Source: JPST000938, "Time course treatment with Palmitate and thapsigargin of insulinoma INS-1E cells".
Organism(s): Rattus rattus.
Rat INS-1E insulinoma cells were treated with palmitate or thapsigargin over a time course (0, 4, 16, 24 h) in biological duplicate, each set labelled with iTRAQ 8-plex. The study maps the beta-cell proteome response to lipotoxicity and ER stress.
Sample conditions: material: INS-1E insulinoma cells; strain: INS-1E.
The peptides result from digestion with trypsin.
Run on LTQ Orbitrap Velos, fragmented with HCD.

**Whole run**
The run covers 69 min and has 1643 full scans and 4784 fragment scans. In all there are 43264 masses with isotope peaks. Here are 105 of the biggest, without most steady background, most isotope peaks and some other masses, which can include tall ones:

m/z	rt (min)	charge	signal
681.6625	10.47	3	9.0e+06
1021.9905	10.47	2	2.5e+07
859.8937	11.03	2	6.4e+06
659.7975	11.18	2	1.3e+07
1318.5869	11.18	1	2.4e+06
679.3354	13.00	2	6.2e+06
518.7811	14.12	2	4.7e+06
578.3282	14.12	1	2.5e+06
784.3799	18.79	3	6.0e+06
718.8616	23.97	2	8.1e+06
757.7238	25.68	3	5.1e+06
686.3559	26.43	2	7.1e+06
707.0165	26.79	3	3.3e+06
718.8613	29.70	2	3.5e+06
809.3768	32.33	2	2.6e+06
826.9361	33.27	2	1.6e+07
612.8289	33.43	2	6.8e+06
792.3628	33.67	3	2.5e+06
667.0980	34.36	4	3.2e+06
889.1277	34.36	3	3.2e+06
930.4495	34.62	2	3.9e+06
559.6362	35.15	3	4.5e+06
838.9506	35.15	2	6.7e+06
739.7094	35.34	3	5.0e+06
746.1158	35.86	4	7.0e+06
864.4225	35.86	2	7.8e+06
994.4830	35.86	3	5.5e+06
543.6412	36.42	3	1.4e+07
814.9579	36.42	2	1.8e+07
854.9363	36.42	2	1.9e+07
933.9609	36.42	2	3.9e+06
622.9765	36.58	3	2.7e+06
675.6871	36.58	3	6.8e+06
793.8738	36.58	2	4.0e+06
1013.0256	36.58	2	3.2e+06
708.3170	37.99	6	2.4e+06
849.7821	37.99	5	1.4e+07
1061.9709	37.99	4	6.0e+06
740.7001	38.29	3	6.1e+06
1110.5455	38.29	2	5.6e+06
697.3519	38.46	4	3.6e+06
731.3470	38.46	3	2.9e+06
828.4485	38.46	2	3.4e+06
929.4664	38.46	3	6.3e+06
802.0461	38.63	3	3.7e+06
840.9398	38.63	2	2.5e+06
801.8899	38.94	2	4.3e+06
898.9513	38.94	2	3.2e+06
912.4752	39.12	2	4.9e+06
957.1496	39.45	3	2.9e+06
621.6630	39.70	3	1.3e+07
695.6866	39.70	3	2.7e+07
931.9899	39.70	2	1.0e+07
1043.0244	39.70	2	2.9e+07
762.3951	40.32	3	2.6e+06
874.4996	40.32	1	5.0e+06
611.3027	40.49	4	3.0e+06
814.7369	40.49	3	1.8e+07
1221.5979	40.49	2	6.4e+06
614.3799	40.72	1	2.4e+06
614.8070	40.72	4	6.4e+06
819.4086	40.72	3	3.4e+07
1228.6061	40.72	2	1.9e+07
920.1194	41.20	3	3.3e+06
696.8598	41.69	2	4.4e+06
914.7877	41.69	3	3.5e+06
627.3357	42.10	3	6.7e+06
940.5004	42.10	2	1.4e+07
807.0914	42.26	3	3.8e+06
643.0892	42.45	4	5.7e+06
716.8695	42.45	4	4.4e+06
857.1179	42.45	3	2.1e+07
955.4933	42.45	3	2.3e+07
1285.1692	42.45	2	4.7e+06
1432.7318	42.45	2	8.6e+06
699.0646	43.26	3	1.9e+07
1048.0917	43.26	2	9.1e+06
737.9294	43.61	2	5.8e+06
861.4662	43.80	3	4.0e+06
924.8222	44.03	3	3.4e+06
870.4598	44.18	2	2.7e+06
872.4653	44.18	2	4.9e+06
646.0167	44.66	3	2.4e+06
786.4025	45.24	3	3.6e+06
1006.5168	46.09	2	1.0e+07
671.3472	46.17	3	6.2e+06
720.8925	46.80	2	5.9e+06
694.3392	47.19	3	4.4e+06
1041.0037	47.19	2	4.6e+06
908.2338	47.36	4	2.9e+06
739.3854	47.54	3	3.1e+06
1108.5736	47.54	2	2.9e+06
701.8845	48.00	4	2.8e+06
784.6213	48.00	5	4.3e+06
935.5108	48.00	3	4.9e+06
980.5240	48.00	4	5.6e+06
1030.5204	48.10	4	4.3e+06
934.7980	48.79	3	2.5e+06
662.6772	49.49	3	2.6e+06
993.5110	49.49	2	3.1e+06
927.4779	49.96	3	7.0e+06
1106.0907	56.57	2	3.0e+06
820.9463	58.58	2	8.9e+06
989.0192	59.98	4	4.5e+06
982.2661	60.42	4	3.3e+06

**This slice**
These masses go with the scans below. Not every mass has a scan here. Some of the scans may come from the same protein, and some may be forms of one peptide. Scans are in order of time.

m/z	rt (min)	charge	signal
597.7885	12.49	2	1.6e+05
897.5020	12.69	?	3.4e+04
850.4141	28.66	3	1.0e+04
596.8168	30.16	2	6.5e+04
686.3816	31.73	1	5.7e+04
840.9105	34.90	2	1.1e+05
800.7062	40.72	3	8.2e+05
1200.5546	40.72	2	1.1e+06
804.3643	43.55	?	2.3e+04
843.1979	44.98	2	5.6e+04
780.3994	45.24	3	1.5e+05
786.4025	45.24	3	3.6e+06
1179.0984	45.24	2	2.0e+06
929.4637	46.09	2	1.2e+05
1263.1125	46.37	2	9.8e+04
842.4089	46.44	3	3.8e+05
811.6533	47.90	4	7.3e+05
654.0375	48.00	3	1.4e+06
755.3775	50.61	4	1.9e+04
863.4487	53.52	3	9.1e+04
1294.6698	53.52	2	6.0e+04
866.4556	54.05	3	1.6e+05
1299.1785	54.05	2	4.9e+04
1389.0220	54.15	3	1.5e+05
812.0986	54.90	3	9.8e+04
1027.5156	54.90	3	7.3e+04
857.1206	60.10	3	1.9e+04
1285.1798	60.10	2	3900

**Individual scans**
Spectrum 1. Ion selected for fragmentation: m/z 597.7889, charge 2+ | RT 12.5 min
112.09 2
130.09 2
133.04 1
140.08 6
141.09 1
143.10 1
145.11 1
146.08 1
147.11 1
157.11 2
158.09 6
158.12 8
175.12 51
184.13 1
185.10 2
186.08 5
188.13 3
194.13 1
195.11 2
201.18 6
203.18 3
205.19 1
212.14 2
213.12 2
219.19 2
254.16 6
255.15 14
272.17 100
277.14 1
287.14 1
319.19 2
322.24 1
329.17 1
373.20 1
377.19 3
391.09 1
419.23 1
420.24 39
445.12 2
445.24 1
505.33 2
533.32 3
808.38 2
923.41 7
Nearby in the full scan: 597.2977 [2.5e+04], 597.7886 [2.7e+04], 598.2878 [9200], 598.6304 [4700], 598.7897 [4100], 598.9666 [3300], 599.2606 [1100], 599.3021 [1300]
Peak identities: {"y1": 175.12, "y2": 272.17, "b1": 420.24, "b2": 533.32, "b4": 808.38, "b5": 923.41, "y1-H2O": 157.11, "y1-NH3": 158.09, "y2-H2O": 254.16, "y2-NH3": 255.15, "a2": 505.33, "int C(+57.02)DD": 391.09, "immonium R-NH3": 112.09, "immonium C(cam)": 133.04}
Best hit: (+304.21)-DIC(+57.02)DDPR
Confidence in the match: near certain, 99%
Protein: Calpain-5 (Capn5, Q8R4C0, Rattus norvegicus)

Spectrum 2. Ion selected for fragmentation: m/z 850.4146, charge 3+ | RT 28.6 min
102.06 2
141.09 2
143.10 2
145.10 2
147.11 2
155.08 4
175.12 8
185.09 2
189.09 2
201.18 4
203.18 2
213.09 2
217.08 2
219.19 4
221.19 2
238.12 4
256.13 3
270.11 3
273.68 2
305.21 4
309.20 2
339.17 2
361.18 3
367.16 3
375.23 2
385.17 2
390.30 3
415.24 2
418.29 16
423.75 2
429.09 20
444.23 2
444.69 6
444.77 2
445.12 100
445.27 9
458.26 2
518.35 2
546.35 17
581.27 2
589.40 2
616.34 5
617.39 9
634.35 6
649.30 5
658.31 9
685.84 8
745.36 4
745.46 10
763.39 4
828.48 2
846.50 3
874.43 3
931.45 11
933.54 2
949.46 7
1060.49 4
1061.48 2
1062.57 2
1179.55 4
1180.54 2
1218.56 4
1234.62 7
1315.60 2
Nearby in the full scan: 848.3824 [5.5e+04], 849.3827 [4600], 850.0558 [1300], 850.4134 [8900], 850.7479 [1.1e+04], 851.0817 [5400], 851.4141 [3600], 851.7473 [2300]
Peak identities: none
Best hit: unassigned

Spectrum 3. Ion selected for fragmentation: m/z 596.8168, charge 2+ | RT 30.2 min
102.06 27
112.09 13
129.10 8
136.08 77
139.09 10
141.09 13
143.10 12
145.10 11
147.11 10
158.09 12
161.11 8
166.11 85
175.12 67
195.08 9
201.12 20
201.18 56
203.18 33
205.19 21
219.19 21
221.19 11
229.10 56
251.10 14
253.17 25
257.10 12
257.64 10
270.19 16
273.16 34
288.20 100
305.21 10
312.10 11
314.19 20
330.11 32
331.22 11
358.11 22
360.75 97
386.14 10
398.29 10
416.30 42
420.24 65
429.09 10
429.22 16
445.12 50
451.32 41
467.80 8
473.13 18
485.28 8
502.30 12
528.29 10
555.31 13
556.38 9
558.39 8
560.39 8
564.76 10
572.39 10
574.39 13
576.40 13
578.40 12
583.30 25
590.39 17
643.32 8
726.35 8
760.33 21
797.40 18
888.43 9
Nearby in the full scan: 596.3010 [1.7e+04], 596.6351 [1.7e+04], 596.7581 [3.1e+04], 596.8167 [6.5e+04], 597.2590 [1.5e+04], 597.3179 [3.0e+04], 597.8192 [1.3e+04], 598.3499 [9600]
Peak identities: none
Best hit: not identified

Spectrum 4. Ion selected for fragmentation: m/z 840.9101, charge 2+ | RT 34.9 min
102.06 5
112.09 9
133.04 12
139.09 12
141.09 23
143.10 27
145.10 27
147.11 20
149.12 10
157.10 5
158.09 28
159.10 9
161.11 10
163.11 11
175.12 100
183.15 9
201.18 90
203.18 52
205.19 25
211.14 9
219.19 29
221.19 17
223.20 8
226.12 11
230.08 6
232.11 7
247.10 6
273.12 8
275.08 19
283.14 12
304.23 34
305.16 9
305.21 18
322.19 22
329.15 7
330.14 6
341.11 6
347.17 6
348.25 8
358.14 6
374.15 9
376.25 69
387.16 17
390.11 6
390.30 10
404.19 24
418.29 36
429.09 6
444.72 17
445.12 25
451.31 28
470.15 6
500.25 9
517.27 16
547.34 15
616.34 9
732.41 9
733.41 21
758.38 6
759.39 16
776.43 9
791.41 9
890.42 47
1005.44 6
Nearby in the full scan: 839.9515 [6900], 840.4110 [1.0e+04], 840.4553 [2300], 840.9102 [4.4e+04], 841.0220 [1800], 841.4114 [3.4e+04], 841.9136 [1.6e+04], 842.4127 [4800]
Peak identities: {"y1": 175.12, "y3": 347.17, "y4": 404.19, "y5": 517.27, "y6": 616.34, "y9": 890.42, "y10": 1005.44, "b1": 418.29, "b2": 547.34, "b4": 791.41, "y1-NH3": 158.09, "y2-NH3": 273.12, "y3-H2O": 329.15, "y3-NH3": 330.14, "y4-NH3": 387.16, "y5-NH3": 500.25, "a1": 390.30, "int DGG": 230.08, "int GGC(+57.02)": 275.08, "int GGC(+57.02)V": 374.15, "int DGGC(+57.02)": 390.11, "immonium E": 102.06, "immonium R-NH3": 112.09, "immonium C(cam)": 133.04, "intact tag": 305.21}
Best hit: (+304.21)-LEEDGGC(+57.02)VIGGDR
Confidence in the match: near certain, 99%
Protein: Deubiquitinating protein VCPIP1 (Vcpip1, Q8CF97, Rattus norvegicus)

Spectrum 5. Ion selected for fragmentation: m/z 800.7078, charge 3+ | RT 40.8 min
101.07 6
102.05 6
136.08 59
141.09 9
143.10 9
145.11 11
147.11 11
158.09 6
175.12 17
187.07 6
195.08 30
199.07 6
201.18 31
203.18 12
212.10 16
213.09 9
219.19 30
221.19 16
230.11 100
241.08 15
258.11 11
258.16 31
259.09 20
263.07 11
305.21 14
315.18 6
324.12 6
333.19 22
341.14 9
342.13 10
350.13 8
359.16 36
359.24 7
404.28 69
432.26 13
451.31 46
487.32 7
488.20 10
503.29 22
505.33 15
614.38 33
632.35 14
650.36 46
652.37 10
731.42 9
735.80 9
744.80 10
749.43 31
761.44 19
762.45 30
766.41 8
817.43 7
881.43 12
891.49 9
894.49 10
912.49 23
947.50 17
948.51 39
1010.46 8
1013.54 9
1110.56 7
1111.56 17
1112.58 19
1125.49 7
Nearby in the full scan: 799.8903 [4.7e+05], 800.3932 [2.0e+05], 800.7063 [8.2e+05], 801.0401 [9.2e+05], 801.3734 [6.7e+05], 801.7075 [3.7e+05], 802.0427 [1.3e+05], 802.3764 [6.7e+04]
Peak identities: {"y1": 175.12, "y3": 333.19, "y4": 432.26, "y5": 503.29, "y6": 650.36, "y7": 749.43, "y8": 912.49, "y9": 1013.54, "b1": 404.28, "b2": 505.33, "b3": 652.37, "b4": 766.41, "b5": 881.43, "b6": 1010.46, "b7": 1125.49, "y1-NH3": 158.09, "y2-H2O": 258.16, "y3-H2O": 315.18, "y6-H2O": 632.35, "y7-H2O": 731.42, "y8-H2O": 894.49, "y10-H2O": 1110.56, "b2-H2O": 487.32, "b5-CH4SO": 817.43, "int DM(+15.99)": 263.07, "immonium E": 102.05, "immonium Y": 136.08, "intact tag": 305.21}
Best hit: (+304.21)-VTM(+15.99)NDEDM(+15.99)DTYVFAVGTR
Confidence in the match: near certain, 99%
Protein: PAT complex subunit CCDC47 (Ccdc47, Q5U2X6, Rattus norvegicus)

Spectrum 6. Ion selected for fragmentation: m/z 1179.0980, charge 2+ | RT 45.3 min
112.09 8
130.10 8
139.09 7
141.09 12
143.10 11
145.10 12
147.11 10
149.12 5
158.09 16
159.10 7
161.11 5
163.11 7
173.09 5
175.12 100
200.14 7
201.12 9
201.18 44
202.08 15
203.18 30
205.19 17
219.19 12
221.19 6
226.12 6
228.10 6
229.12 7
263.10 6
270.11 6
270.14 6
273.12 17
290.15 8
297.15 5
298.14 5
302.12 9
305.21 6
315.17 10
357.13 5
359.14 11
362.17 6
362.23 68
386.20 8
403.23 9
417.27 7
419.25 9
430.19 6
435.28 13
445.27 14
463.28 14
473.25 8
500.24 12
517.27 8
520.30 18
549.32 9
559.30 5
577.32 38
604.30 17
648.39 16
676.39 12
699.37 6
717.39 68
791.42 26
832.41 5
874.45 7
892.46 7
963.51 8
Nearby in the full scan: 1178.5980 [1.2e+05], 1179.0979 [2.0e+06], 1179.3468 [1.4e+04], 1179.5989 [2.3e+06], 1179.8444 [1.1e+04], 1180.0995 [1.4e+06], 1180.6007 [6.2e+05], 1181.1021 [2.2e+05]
Peak identities: {"y1": 175.12, "y2": 290.15, "y3": 403.23, "y4": 517.27, "y5": 604.30, "y6": 717.39, "y7": 832.41, "b1": 362.23, "b2": 463.28, "b3": 520.30, "b4": 577.32, "b5": 676.39, "b6": 791.42, "b7": 892.46, "b8": 963.51, "y1-NH3": 158.09, "y2-NH3": 273.12, "y3-NH3": 386.20, "y4-NH3": 500.24, "y6-H2O": 699.37, "b2-H2O": 445.27, "b4-H2O": 559.30, "b7-H2O": 874.45, "a2": 435.28, "a4": 549.32, "a5": 648.39, "int TA": 173.09, "int IS": 201.12, "int SN": 202.08, "int DI": 229.12, "int FD": 263.10, "int ISN-H2O": 297.15, "int ISN": 315.17, "int VFD": 362.17, "int DISN": 430.19, "immonium R-NH3": 112.09, "intact tag": 305.21}
Best hit: (+304.21)-GTGGVDTAATGSVFDISNLDR
Confidence in the match: near certain, 99%
Protein: Creatine kinase U-type, mitochondrial (Ckmt1, Q5BJT9, Rattus norvegicus)

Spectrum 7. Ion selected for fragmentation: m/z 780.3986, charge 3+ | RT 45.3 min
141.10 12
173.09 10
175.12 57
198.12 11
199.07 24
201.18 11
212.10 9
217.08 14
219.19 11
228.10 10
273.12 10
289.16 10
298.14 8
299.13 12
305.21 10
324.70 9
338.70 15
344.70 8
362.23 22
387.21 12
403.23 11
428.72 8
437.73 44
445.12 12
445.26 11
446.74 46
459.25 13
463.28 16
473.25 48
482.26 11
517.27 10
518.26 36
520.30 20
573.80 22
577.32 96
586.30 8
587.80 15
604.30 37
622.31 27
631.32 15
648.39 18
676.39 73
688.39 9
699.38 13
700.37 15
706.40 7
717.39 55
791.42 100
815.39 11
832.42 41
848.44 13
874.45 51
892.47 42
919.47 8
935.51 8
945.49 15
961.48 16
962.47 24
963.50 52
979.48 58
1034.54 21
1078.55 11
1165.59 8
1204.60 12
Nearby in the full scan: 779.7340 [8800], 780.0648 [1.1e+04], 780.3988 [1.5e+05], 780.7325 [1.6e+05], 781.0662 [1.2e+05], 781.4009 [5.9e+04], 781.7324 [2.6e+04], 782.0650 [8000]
Against scan 6, the neutral mass is about 18.01 Da lighter. Shared peaks include scan 6's b7, b8, y1, y3, y4, y5, y6 and y7.
Peak identities: {"y1": 175.12, "y3": 403.23, "y4": 517.27, "y5": 604.30, "y6": 717.39, "y7": 832.42, "y8": 979.48, "y9": 1078.55, "y10": 1165.59, "b1": 362.23, "b2": 463.28, "b3": 520.30, "b4": 577.32, "b5": 676.39, "b6": 791.42, "b7": 892.47, "b8": 963.50, "b9": 1034.54, "y2-NH3": 273.12, "y5-H2O": 586.30, "y6-H2O": 699.38, "y6-NH3": 700.37, "y7-NH3": 815.39, "y8-H2O": 961.48, "y8-NH3": 962.47, "y11-H2O": 1204.60, "b2-H2O": 445.26, "b7-H2O": 874.45, "b8-H2O": 945.49, "a5": 648.39, "a8": 935.51, "int TA": 173.09, "int DT-H2O": 199.07, "int AT(-18.01)G": 212.10, "int DT": 217.08, "int T(-18.01)GS": 228.10, "int AT(-18.01)GS": 299.13, "intact tag": 305.21}
Best hit: (+304.21)-GTGGVDTAAT(-18.01)GSVFDISNLDR
Confidence in the match: toss-up, 55%
Not ruled out: (+304.21)-GTGGVDTAATGS(-18.01)VFDISNLDR (long shot, 25%)
Protein: Creatine kinase U-type, mitochondrial (Ckmt1, Q5BJT9, Rattus norvegicus)

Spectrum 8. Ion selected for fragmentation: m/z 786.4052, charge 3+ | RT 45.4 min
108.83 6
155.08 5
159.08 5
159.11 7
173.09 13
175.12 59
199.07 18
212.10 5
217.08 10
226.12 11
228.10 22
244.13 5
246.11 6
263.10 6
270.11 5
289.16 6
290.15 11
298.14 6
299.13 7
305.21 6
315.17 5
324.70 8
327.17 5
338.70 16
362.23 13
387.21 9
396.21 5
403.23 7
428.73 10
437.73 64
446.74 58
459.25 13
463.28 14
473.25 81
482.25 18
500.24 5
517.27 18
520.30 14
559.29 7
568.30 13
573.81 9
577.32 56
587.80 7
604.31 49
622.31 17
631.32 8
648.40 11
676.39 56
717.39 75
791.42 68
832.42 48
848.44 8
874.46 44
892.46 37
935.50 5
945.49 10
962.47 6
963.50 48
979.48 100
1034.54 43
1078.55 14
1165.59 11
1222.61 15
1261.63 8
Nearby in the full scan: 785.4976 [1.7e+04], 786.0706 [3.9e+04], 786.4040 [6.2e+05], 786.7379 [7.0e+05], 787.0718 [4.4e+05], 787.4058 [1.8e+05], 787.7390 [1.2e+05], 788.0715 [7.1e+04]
Same neutral mass as scan 6, in a different charge state and at about the same time. Shared peaks include that scan's b8, y1, y2, y3, y4, y5, y6 and y7.
Peak identities: {"y1": 175.12, "y2": 290.15, "y3": 403.23, "y4": 517.27, "y5": 604.31, "y6": 717.39, "y7": 832.42, "y8": 979.48, "y9": 1078.55, "y10": 1165.59, "y11": 1222.61, "b1": 362.23, "b2": 463.28, "b3": 520.30, "b4": 577.32, "b5": 676.39, "b6": 791.42, "b7": 892.46, "b8": 963.50, "b9": 1034.54, "y4-NH3": 500.24, "y8-NH3": 962.47, "b7-H2O": 874.46, "b8-H2O": 945.49, "b12-H2O": 1261.63, "a5": 648.40, "a8": 935.50, "int TA-H2O": 155.08, "int TG": 159.08, "int TA": 173.09, "int DT-H2O": 199.07, "int DT": 217.08, "int TAA-H2O": 226.12, "int TGS-H2O": 228.10, "int TAA": 244.13, "int TGS": 246.11, "int FD": 263.10, "int ISN": 315.17, "intact tag": 305.21}
Best hit: (+304.21)-GTGGVDTAATGSVFDISNLDR
Confidence in the match: very likely, 90%
Protein: Creatine kinase U-type, mitochondrial (Ckmt1, Q5BJT9, Rattus norvegicus)

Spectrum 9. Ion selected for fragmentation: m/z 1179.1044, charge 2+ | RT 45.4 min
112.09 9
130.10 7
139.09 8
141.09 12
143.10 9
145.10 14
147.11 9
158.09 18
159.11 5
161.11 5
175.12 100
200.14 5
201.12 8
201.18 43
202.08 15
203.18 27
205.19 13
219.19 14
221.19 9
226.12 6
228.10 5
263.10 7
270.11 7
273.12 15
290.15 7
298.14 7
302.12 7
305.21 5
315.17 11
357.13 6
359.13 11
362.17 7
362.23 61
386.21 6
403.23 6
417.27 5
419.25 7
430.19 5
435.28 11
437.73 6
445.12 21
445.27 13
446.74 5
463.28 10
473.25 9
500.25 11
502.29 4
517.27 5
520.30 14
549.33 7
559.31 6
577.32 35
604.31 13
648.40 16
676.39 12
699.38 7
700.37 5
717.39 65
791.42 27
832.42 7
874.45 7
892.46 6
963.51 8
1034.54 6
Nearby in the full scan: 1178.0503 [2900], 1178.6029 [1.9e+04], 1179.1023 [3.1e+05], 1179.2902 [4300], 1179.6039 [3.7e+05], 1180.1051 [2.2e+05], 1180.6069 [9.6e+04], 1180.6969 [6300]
Same neutral mass as scan 8, at another charge and at about the same time. The peaks in common include that scan's b9, y1, y2, y3, y4, y5, y6 and y7.
Peak identities: {"y1": 175.12, "y2": 290.15, "y3": 403.23, "y4": 517.27, "y5": 604.31, "y6": 717.39, "y7": 832.42, "b1": 362.23, "b2": 463.28, "b3": 520.30, "b4": 577.32, "b5": 676.39, "b6": 791.42, "b7": 892.46, "b8": 963.51, "b9": 1034.54, "y1-NH3": 158.09, "y2-NH3": 273.12, "y3-NH3": 386.21, "y4-NH3": 500.25, "y6-H2O": 699.38, "y6-NH3": 700.37, "b2-H2O": 445.27, "b3-H2O": 502.29, "b4-H2O": 559.31, "b7-H2O": 874.45, "a2": 435.28, "a4": 549.33, "a5": 648.40, "int IS": 201.12, "int SN": 202.08, "int FD": 263.10, "int ISN": 315.17, "int VFD": 362.17, "int DISN": 430.19, "immonium R-NH3": 112.09, "intact tag": 305.21}
Best hit: (+304.21)-GTGGVDTAATGSVFDISNLDR
Confidence in the match: very likely, 90%
Protein: Creatine kinase U-type, mitochondrial (Ckmt1, Q5BJT9, Rattus norvegicus)

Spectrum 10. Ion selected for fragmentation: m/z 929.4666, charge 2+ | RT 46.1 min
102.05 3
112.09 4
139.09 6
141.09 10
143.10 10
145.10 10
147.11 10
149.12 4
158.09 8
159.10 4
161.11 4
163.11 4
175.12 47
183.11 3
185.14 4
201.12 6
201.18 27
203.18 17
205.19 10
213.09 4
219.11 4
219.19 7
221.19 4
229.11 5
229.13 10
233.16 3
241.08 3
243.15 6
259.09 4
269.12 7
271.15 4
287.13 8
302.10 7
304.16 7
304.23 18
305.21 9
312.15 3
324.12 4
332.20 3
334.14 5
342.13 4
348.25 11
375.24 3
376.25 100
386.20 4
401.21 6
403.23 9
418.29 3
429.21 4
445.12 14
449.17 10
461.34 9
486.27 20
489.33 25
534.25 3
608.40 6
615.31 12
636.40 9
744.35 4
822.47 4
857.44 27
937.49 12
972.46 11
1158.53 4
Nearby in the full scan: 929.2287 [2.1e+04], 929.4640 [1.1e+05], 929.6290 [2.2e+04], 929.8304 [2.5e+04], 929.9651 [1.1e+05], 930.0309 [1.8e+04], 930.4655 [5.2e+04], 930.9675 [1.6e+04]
Peak identities: {"y1": 175.12, "y2": 304.16, "y3": 403.23, "b1": 376.25, "b2": 489.33, "b3": 636.40, "b5": 822.47, "b6": 937.49, "y1-NH3": 158.09, "y2-NH3": 287.13, "y3-NH3": 386.20, "y4-CH4SO": 486.27, "y5-CH4SO": 615.31, "y6-CH4SO": 744.35, "y7-CH4SO": 857.44, "y8-CH4SO": 972.46, "y10-CH4SO": 1158.53, "a1": 348.25, "a2": 461.34, "a3": 608.40, "int DI-CO": 201.12, "int FA": 219.11, "int DI": 229.11, "int EE-H2O": 241.08, "int EE": 259.09, "int ADD": 302.10, "int LFA": 332.20, "int FAD": 334.14, "int FADD": 449.17, "immonium E": 102.05, "immonium R-NH3": 112.09, "intact tag": 305.21}
Best hit: (+304.21)-ALFADDIEEM(+15.99)VER
Confidence in the match: near certain, 99%
Protein: Zinc phosphodiesterase ELAC protein 2 (Elac2, Q8CGS5, Rattus norvegicus)

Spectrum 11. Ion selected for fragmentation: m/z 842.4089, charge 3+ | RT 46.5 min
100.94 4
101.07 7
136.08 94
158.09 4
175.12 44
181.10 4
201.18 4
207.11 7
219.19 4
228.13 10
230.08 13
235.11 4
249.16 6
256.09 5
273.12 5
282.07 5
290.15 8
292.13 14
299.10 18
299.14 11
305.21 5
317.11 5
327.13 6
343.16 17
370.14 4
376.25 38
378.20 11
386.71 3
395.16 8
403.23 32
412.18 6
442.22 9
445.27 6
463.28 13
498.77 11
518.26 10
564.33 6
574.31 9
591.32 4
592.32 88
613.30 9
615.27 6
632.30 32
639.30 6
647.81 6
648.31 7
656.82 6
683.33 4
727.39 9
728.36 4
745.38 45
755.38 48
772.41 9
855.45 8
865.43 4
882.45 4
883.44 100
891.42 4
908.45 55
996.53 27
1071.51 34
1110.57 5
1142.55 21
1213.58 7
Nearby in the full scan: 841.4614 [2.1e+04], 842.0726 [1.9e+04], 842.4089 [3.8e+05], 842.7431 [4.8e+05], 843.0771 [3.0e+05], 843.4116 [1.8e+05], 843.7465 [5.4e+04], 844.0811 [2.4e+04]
Peak identities: {"y1": 175.12, "y2": 290.15, "y3": 403.23, "y4": 518.26, "y5": 632.30, "y6": 745.38, "y7": 908.45, "y8": 1071.51, "y9": 1142.55, "y10": 1213.58, "b1": 376.25, "b2": 463.28, "b3": 592.32, "b4": 755.38, "b5": 883.44, "b6": 996.53, "b7": 1110.57, "y1-NH3": 158.09, "y2-NH3": 273.12, "y5-NH3": 615.27, "y6-NH3": 728.36, "y7-NH3": 891.42, "b2-H2O": 445.27, "b3-H2O": 574.31, "b5-H2O": 865.43, "a3": 564.33, "a4": 727.39, "a5": 855.45, "int AY-CO": 207.11, "int LN": 228.13, "int ND": 230.08, "int AY": 235.11, "int YQ": 292.13, "int NDS-H2O": 299.10, "int YY-CO": 299.14, "int NDS": 317.11, "int YY": 327.13, "int LND": 343.16, "immonium Q": 101.07, "immonium Y": 136.08, "intact tag": 305.21}
Best hit: (+304.21)-ASEYQLNDSAAYYLNDLDR
Confidence in the match: near certain, 99%
Protein: Guanine nucleotide-binding protein G(t) subunit alpha-3 (Gnat3, P29348, Rattus norvegicus)

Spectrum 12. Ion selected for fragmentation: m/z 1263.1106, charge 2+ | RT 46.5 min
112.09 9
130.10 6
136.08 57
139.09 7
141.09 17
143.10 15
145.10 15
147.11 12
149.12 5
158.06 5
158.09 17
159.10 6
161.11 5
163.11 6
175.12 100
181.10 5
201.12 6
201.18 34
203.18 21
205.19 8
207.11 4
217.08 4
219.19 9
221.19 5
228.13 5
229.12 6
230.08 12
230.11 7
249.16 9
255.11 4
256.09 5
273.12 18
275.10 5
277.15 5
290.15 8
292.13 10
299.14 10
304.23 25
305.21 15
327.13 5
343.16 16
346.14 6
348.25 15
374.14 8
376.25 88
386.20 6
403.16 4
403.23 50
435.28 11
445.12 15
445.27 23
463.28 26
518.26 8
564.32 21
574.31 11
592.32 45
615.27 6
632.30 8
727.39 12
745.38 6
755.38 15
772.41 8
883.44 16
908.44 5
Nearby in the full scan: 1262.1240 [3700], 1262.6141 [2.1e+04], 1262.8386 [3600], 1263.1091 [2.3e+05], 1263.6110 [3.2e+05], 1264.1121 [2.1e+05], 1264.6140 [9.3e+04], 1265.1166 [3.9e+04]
The same neutral mass as scan 11, at another charge and at about the same time. Recurring here: that scan's b5, y1, y2, y3, y4, y5, y6 and y7.
Peak identities: {"y1": 175.12, "y2": 290.15, "y3": 403.23, "y4": 518.26, "y5": 632.30, "y6": 745.38, "y7": 908.44, "b1": 376.25, "b2": 463.28, "b3": 592.32, "b4": 755.38, "b5": 883.44, "y1-NH3": 158.09, "y2-NH3": 273.12, "y3-NH3": 386.20, "y5-NH3": 615.27, "b2-H2O": 445.27, "b3-H2O": 574.31, "a1": 348.25, "a2": 435.28, "a3": 564.32, "a4": 727.39, "int DL-CO": 201.12, "int SE": 217.08, "int LN": 228.13, "int DL": 229.12, "int ND": 230.08, "int SAA": 230.11, "int YL-CO": 249.16, "int YL": 277.15, "int YQ": 292.13, "int YY-CO": 299.14, "int YY": 327.13, "int LND": 343.16, "immonium R-NH3": 112.09, "immonium Y": 136.08, "intact tag": 305.21}
Best hit: (+304.21)-ASEYQLNDSAAYYLNDLDR
Confidence in the match: near certain, 99%
Protein: Guanine nucleotide-binding protein G(t) subunit alpha-3 (Gnat3, P29348, Rattus norvegicus)

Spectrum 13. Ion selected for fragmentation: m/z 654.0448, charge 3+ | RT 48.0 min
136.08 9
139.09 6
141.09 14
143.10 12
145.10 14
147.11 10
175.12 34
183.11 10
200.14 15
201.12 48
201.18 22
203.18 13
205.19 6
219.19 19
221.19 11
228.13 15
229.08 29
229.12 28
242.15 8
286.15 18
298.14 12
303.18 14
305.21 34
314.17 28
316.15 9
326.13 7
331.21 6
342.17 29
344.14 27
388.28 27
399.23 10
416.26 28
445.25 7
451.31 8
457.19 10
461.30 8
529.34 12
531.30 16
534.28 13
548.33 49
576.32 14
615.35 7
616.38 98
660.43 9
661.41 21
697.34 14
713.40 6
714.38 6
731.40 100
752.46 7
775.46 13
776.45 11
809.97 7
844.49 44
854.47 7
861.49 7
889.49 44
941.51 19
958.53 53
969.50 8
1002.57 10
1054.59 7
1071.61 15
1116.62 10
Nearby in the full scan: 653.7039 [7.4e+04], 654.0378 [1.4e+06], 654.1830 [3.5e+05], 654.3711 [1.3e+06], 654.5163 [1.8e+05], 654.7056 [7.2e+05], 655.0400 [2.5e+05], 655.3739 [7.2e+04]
Peak identities: {"y1": 175.12, "y2": 303.18, "y3": 416.26, "y4": 529.34, "y5": 616.38, "y6": 731.40, "y7": 844.49, "y8": 958.53, "y9": 1071.61, "y10++": 752.46, "y11++": 809.97, "b2": 229.08, "b3": 342.17, "b4": 457.19, "b5": 889.49, "b5++": 445.25, "b6": 1002.57, "b7": 1116.62, "b8++": 615.35, "y2-NH3": 286.15, "y3-NH3": 399.23, "y6-H2O": 713.40, "y8-NH3": 941.51, "y9-NH3": 1054.59, "a3": 314.17, "a5": 861.49, "int SI-H2O": 183.11, "int LN-CO": 200.14, "int SI": 201.12, "int LN": 228.13, "int DI": 229.12, "int IQ": 242.15, "int IDS-H2O": 298.14, "int IDS": 316.15, "int DID": 344.14, "int DK(+304.21)": 548.33, "int K(+304.21)LN": 660.43, "int IDK(+304.21)": 661.41, "int DK(+304.21)LN": 775.46, "int DIDK(+304.21)": 776.45, "intact tag": 305.21}
Best hit: (+42.01)-ADIDK(+304.21)LNIDSIIQR
Confidence in the match: very likely, 90%
Protein: Serine/threonine-protein phosphatase PP1-gamma catalytic subunit (Ppp1cc, P63088, Rattus norvegicus)

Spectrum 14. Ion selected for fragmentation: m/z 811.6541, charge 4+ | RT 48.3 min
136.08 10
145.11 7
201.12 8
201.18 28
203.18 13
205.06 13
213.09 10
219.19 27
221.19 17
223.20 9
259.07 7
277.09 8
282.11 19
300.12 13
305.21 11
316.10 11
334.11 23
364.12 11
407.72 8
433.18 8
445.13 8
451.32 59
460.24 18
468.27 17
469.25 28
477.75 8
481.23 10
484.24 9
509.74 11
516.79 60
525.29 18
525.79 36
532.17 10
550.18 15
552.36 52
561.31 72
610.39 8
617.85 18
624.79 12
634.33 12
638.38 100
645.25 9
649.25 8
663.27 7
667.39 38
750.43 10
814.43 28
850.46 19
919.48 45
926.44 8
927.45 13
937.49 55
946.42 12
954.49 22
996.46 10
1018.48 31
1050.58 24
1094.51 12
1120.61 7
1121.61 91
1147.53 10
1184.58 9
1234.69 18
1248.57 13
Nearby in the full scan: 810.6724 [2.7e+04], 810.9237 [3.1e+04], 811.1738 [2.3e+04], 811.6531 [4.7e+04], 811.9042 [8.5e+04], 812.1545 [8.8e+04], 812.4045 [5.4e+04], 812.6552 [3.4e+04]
Peak identities: {"y1": 451.32, "y2": 552.36, "y3": 667.39, "y5++": 481.23, "y6": 1018.48, "y6++": 509.74, "y7": 1147.53, "y8": 1248.57, "y8++": 624.79, "b1": 468.27, "b2": 525.29, "b3": 638.38, "b5": 850.46, "b6": 937.49, "b7": 1050.58, "b8": 1121.61, "b9": 1234.69, "y15-H2O++": 996.46, "b6-H2O": 919.48, "a3": 610.39, "int SL": 201.12, "int M(+15.99)G": 205.06, "int PD": 213.09, "int EM(+15.99)-H2O": 259.07, "int EM(+15.99)": 277.09, "int PDS-H2O": 282.11, "int PDS": 300.12, "int EM(+15.99)G-H2O": 316.10, "int EM(+15.99)G": 334.11, "int SEM(+15.99)": 364.12, "int M(+15.99)GEV": 433.18, "int PDSLA": 484.24, "immonium Y": 136.08, "intact tag": 305.21}
Best hit: (+304.21)-YGLPDSLAILSEM(+15.99)GEVTEGM(+31.99)MDTK(+304.21)
Confidence in the match: toss-up, 50%
Not ruled out: (+304.21)-YGLPDSLAILSEM(+15.99)GEVTEGMM(+31.99)DTK(+304.21) (toss-up, 40%)
Protein: PAT complex subunit CCDC47 (Ccdc47, Q5U2X6, Rattus norvegicus)

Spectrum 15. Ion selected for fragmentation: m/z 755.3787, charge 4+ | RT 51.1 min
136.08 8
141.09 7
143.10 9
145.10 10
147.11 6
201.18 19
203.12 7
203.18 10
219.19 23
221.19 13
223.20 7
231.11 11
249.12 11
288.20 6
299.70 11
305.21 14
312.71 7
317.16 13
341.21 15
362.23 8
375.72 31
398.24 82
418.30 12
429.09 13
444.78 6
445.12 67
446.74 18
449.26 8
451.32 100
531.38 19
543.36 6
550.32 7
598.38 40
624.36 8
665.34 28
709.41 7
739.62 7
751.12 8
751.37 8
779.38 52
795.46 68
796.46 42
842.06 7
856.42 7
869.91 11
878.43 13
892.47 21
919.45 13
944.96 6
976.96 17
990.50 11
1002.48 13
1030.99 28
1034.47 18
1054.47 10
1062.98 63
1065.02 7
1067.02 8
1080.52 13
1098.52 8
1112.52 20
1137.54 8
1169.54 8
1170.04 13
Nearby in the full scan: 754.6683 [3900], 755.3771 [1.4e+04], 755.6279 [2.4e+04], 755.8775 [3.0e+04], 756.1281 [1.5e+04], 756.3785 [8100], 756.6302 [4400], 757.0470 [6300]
Peak identities: {"y1": 451.32, "y2": 598.38, "y2++": 299.70, "y3++": 341.21, "y4": 795.46, "y4++": 398.24, "y15++": 990.50, "b1": 362.23, "b2": 449.26, "b3": 550.32, "b4": 665.34, "b5": 779.38, "b6": 892.47, "b13++": 869.91, "b14++": 919.45, "b15++": 976.96, "b16++": 1034.47, "b17++": 1062.98, "b18++": 1112.52, "b19++": 1169.54, "b17-NH3++": 1054.47, "precursor-NH3++++": 751.12, "int T(-18.01)F-CO": 203.12, "int T(-18.01)F": 231.11, "intact tag": 305.21, "precursor-NH3++++ iso1": 751.37, "y4 iso1": 796.46, "b19++ iso1": 1170.04}
Best hit: (+304.21)-GSTDNLM(+15.99)DDIERAVDDGVNT(-18.01)FK(+304.21)
Confidence in the match: very likely, 90%
Protein: T-complex protein 1 subunit theta (Cct8, D4ACB8, Rattus norvegicus)

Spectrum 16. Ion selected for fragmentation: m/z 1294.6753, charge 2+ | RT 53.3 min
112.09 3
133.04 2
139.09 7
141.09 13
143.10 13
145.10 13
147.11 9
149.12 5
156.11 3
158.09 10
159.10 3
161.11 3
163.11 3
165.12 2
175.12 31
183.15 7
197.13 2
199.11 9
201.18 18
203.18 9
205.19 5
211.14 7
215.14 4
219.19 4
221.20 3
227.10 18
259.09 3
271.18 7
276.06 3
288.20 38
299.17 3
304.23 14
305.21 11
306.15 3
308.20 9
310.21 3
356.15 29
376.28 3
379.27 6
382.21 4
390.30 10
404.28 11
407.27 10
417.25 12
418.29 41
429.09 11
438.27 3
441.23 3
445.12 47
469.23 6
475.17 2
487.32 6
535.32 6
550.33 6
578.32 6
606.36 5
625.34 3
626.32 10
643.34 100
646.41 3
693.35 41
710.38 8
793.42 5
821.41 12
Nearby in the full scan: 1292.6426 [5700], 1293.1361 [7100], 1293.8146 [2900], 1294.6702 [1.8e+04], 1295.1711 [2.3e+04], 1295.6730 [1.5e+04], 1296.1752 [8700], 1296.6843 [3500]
Peak identities: {"y1": 175.12, "y2": 288.20, "y3": 417.25, "y5": 643.34, "b1": 418.29, "b3": 693.35, "b4": 821.41, "y1-NH3": 158.09, "y2-NH3": 271.18, "y5-H2O": 625.34, "y5-NH3": 626.32, "a1": 390.30, "a2": 550.33, "a4": 793.42, "int PL-CO": 183.15, "int PE-CO": 199.11, "int PL": 211.14, "int PE": 227.10, "int EE": 259.09, "int C(+57.02)D": 276.06, "int VQA": 299.17, "int PPL": 308.20, "int PLV": 310.21, "int PEE": 356.15, "int PPLV": 407.27, "int PLVQ": 438.27, "int PEEI": 469.23, "int PPLVQ": 535.32, "int PPLVQA": 606.36, "immonium R-NH3": 112.09, "immonium C(cam)": 133.04, "intact tag": 305.21}
Best hit: (+304.21)-LC(+57.02)DQPPLVQAIFSGDPEEIR
Confidence in the match: very likely, 90%
Protein: Uncharacterized protein RGD1561893_predicted (RGD1561893_predicted, A6IP01, Rattus norvegicus)

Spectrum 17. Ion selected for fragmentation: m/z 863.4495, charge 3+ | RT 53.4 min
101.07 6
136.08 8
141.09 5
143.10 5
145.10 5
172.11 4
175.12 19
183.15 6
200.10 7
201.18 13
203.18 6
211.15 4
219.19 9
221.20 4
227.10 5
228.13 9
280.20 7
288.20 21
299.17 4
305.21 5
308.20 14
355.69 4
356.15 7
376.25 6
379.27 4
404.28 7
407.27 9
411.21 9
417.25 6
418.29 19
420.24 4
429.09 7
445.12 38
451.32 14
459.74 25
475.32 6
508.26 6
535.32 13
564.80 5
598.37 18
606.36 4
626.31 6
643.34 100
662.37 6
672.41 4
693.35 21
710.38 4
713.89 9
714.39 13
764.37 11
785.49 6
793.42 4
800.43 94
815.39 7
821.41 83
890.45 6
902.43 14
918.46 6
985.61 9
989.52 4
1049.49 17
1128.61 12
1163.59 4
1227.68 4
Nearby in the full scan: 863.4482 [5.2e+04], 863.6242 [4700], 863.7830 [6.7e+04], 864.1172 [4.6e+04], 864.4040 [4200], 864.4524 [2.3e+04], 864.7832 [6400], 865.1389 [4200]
Same neutral mass as scan 16, at another charge and at about the same time. Shared peaks include scan 16's b1, b3, b4, y1, y2, y3 and y5.
Peak identities: {"y1": 175.12, "y2": 288.20, "y3": 417.25, "y5": 643.34, "y7": 815.39, "y8": 902.43, "y9": 1049.49, "b1": 418.29, "b3": 693.35, "b4": 821.41, "b5": 918.46, "b7": 1128.61, "b8": 1227.68, "y5-NH3": 626.31, "a4": 793.42, "int QA-CO": 172.11, "int PL-CO": 183.15, "int QA": 200.10, "int PL": 211.15, "int PE": 227.10, "int VQ": 228.13, "int VQA": 299.17, "int PPL": 308.20, "int PEE": 356.15, "int PPLV": 407.27, "int PPLVQ": 535.32, "int PPLVQA": 606.36, "immonium Q": 101.07, "intact tag": 305.21}
Best hit: (+304.21)-LC(+57.02)DQPPLVQAIFSGDPEEIR
Confidence in the match: near certain, 99%
Protein: Uncharacterized protein RGD1561893_predicted (RGD1561893_predicted, A6IP01, Rattus norvegicus)

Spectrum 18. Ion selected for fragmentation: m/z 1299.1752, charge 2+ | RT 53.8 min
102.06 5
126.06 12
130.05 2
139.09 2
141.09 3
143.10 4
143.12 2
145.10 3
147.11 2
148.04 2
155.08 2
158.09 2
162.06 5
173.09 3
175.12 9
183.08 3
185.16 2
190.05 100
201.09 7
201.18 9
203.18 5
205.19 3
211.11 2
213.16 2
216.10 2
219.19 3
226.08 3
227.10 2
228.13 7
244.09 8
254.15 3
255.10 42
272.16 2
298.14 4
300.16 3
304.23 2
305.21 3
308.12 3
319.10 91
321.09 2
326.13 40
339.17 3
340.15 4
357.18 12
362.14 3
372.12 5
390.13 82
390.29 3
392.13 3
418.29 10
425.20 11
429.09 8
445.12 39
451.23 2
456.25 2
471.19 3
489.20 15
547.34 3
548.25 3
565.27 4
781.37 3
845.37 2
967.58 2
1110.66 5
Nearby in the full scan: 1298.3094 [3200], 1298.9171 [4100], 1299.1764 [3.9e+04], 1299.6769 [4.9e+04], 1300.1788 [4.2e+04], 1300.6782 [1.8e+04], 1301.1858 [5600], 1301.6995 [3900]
Peak identities: {"y1": 175.12, "y3": 451.23, "y4": 565.27, "y6": 1110.66, "b1": 190.05, "b2": 319.10, "b3": 390.13, "b4": 489.20, "b7": 845.37, "y1-NH3": 158.09, "y4-NH3": 548.25, "b2-CH4SO": 255.10, "b3-CH4SO": 326.13, "b3-H2O": 372.12, "b4-CH4SO": 425.20, "b4-H2O": 471.19, "b7-CH4SO": 781.37, "a1": 162.06, "a3": 362.14, "int EA-CO": 173.09, "int EA-H2O": 183.08, "int VL-CO": 185.16, "int EA": 201.09, "int VL": 213.16, "int NE-CO": 216.10, "int NE-H2O": 226.08, "int LN": 228.13, "int NE": 244.09, "int EAV": 300.16, "int LNE-H2O": 339.17, "int LNE": 357.18, "int VLNE": 456.25, "immonium E": 102.06, "intact tag": 305.21}
Best hit: (+42.01)-M(+15.99)EAVLNELVSVEDLK(+304.21)NFER
Confidence in the match: near certain, 99%
Protein: Mitochondrial fission 1 protein (Fis1, P84817, Rattus norvegicus)

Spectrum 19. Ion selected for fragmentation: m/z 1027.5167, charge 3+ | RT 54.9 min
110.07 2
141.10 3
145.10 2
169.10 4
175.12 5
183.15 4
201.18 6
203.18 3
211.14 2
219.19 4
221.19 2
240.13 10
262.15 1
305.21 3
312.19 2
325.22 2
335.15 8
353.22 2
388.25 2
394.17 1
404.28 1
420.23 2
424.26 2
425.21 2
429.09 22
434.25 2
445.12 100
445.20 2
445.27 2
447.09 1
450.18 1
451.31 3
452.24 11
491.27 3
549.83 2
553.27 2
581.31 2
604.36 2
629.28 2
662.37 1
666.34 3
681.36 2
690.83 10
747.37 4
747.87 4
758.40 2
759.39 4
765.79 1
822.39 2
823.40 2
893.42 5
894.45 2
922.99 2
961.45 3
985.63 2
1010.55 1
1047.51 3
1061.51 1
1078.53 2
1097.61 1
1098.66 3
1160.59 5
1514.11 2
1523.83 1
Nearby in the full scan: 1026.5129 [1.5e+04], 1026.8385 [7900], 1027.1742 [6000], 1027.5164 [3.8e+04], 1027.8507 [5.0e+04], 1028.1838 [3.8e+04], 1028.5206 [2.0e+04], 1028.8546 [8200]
Peak identities: none
Best hit: unassigned
A peptide near this m/z would explain some peaks: (+304.21)-M(+15.99)PGTDAPGIPAALAFGSQVSDTLLDC(+57.02)R, 3+, precursor 1027.52. Ions: y1 175.12, y2 335.15, y3 450.18, b5 822.39, b6 893.42, b8 1047.51, y9 1078.53, b9 1160.59

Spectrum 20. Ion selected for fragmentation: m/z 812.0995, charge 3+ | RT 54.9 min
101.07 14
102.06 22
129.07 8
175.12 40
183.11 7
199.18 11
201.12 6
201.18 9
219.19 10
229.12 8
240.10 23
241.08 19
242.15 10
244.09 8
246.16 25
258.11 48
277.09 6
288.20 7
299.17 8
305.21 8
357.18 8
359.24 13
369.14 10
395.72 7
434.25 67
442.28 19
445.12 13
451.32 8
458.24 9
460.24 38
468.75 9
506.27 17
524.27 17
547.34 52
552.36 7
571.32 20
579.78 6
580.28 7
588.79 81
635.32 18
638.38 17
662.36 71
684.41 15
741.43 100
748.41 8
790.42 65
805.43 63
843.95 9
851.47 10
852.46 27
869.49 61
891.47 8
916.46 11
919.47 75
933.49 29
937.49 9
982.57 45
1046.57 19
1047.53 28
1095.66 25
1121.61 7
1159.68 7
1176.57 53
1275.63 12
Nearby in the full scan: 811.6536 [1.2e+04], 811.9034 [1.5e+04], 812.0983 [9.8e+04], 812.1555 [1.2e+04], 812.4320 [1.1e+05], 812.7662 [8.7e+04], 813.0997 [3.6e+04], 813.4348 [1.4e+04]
Peak identities: {"y1": 175.12, "y2": 246.16, "y3": 359.24, "y4": 506.27, "y5": 635.32, "y6": 748.41, "y7": 805.43, "y8": 933.49, "y9": 1046.57, "b1": 434.25, "b2": 547.34, "b3": 662.36, "b4": 790.42, "b5": 919.47, "b6": 1047.53, "b7": 1176.57, "b8": 1275.63, "y4-CH4SO": 442.28, "y6-CH4SO": 684.41, "y7-CH4SO": 741.43, "y8-CH4SO": 869.49, "y8-NH3": 916.46, "y8-H2O++": 458.24, "y9-CH4SO": 982.57, "y10-CH4SO": 1095.66, "y10-H2O++": 571.32, "a5": 891.47, "int LD-CO": 201.12, "int LD": 229.12, "int QE-H2O": 240.10, "int LQ": 242.15, "int DQ": 244.09, "int QE": 258.11, "int EM(+15.99)": 277.09, "int LQG": 299.17, "int LDQ": 357.18, "immonium Q": 101.07, "immonium E": 102.06, "intact tag": 305.21}
Best hit: (+304.21)-ELDQEQEVLLQGLEM(+15.99)IAR
Confidence in the match: near certain, 99%
Protein: RCG45912, isoform CRA_b (Sapcd2, F7EPX4, Rattus norvegicus)

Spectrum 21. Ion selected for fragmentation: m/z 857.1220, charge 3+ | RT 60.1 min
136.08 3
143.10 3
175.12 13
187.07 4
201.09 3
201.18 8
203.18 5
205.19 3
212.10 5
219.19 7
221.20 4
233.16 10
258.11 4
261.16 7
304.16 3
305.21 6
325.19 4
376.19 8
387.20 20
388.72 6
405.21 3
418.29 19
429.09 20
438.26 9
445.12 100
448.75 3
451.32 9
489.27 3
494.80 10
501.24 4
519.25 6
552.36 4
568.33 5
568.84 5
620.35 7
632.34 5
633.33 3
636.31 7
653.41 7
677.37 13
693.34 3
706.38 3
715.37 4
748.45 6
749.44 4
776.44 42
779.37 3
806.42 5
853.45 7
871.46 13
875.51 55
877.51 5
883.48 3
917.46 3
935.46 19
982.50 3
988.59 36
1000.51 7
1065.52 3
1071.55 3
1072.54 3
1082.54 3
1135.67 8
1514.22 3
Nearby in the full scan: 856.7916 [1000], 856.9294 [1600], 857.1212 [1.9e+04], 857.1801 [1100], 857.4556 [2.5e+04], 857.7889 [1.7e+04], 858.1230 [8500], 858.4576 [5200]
Peak identities: {"y1": 175.12, "y2": 304.16, "y3": 405.21, "y4": 519.25, "y5": 632.34, "y6": 779.37, "y8": 935.46, "b1": 418.29, "b3": 620.35, "b4": 677.37, "b5": 776.44, "b6": 875.51, "b7": 988.59, "b8": 1135.67, "y3-H2O": 387.20, "y4-H2O": 501.24, "y6-CH4SO": 715.37, "y8-CH4SO": 871.46, "y8-H2O": 917.46, "y9-CH4SO": 1000.51, "y10-CH4SO": 1071.55, "a5": 748.45, "int DA": 187.07, "int AE": 201.09, "int LF-CO": 233.16, "int DAA": 258.11, "int LF": 261.16, "int FID": 376.19, "int LFID": 489.27, "intact tag": 305.21, "y5 iso1": 633.33, "a5 iso1": 749.44, "y10-CH4SO iso1": 1072.54}
Best hit: (+304.21)-ISDGVVLFIDAAEGVM(+15.99)LNTER
Confidence in the match: near certain, 99%
Protein: 116 kDa U5 small nuclear ribonucleoprotein component (Eftud2, F1LM66, Rattus norvegicus)

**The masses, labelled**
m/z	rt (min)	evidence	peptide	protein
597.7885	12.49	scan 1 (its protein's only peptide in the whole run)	(+304.21)-DIC(+57.02)DDPR	Capn5 (rests on one peptide)
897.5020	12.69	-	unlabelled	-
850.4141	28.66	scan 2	unlabelled	-
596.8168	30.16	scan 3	unlabelled	-
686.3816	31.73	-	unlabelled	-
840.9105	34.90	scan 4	(+304.21)-LEEDGGC(+57.02)VIGGDR	Vcpip1
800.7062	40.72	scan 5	(+304.21)-VTM(+15.99)NDEDM(+15.99)DTYVFAVGTR	Ccdc47
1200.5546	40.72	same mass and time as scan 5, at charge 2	(+304.21)-VTM(+15.99)NDEDM(+15.99)DTYVFAVGTR	Ccdc47
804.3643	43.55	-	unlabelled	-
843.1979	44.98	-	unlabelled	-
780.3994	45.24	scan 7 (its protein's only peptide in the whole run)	(+304.21)-GTGGVDTAAT(-18.01)GSVFDISNLDR (site uncertain)	Ckmt1 (rests on one peptide)
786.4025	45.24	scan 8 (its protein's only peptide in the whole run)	(+304.21)-GTGGVDTAATGSVFDISNLDR	Ckmt1 (rests on one peptide)
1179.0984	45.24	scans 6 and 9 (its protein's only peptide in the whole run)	(+304.21)-GTGGVDTAATGSVFDISNLDR	Ckmt1 (rests on one peptide)
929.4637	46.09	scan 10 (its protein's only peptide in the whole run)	(+304.21)-ALFADDIEEM(+15.99)VER	Elac2 (rests on one peptide)
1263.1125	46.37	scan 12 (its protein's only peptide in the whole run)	(+304.21)-ASEYQLNDSAAYYLNDLDR	Gnat3 (rests on one peptide)
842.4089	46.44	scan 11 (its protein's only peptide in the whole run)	(+304.21)-ASEYQLNDSAAYYLNDLDR	Gnat3 (rests on one peptide)
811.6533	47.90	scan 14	(+304.21)-YGLPDSLAILSEM(+15.99)GEVTEGM(+31.99)MDTK(+304.21) (site uncertain)	Ccdc47
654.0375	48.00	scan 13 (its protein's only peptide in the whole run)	(+42.01)-ADIDK(+304.21)LNIDSIIQR	Ppp1cc (rests on one peptide)
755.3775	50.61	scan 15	(+304.21)-GSTDNLM(+15.99)DDIERAVDDGVNT(-18.01)FK(+304.21)	Cct8
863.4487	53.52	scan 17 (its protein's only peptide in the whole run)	(+304.21)-LC(+57.02)DQPPLVQAIFSGDPEEIR	Uncharacterized protein RGD1561893_predicted (A6IP01) (rests on one peptide)
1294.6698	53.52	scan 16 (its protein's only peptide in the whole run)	(+304.21)-LC(+57.02)DQPPLVQAIFSGDPEEIR	Uncharacterized protein RGD1561893_predicted (A6IP01) (rests on one peptide)
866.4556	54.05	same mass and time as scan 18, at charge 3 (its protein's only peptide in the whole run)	(+42.01)-M(+15.99)EAVLNELVSVEDLK(+304.21)NFER	Fis1 (rests on one peptide)
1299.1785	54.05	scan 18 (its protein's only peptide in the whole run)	(+42.01)-M(+15.99)EAVLNELVSVEDLK(+304.21)NFER	Fis1 (rests on one peptide)
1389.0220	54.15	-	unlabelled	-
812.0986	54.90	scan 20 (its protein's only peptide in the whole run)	(+304.21)-ELDQEQEVLLQGLEM(+15.99)IAR	Sapcd2 (rests on one peptide)
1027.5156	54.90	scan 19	unlabelled	-
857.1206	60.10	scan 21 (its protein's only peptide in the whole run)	(+304.21)-ISDGVVLFIDAAEGVM(+15.99)LNTER	Eftud2 (rests on one peptide)
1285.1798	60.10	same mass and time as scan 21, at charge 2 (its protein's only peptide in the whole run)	(+304.21)-ISDGVVLFIDAAEGVM(+15.99)LNTER	Eftud2 (rests on one peptide)

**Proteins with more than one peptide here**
- Scans 5 and 14: 2 peptides of PAT complex subunit CCDC47 (Ccdc47, Q5U2X6, Rattus norvegicus). These scans cover residues 249-266 and 293-316 of its 483 residues.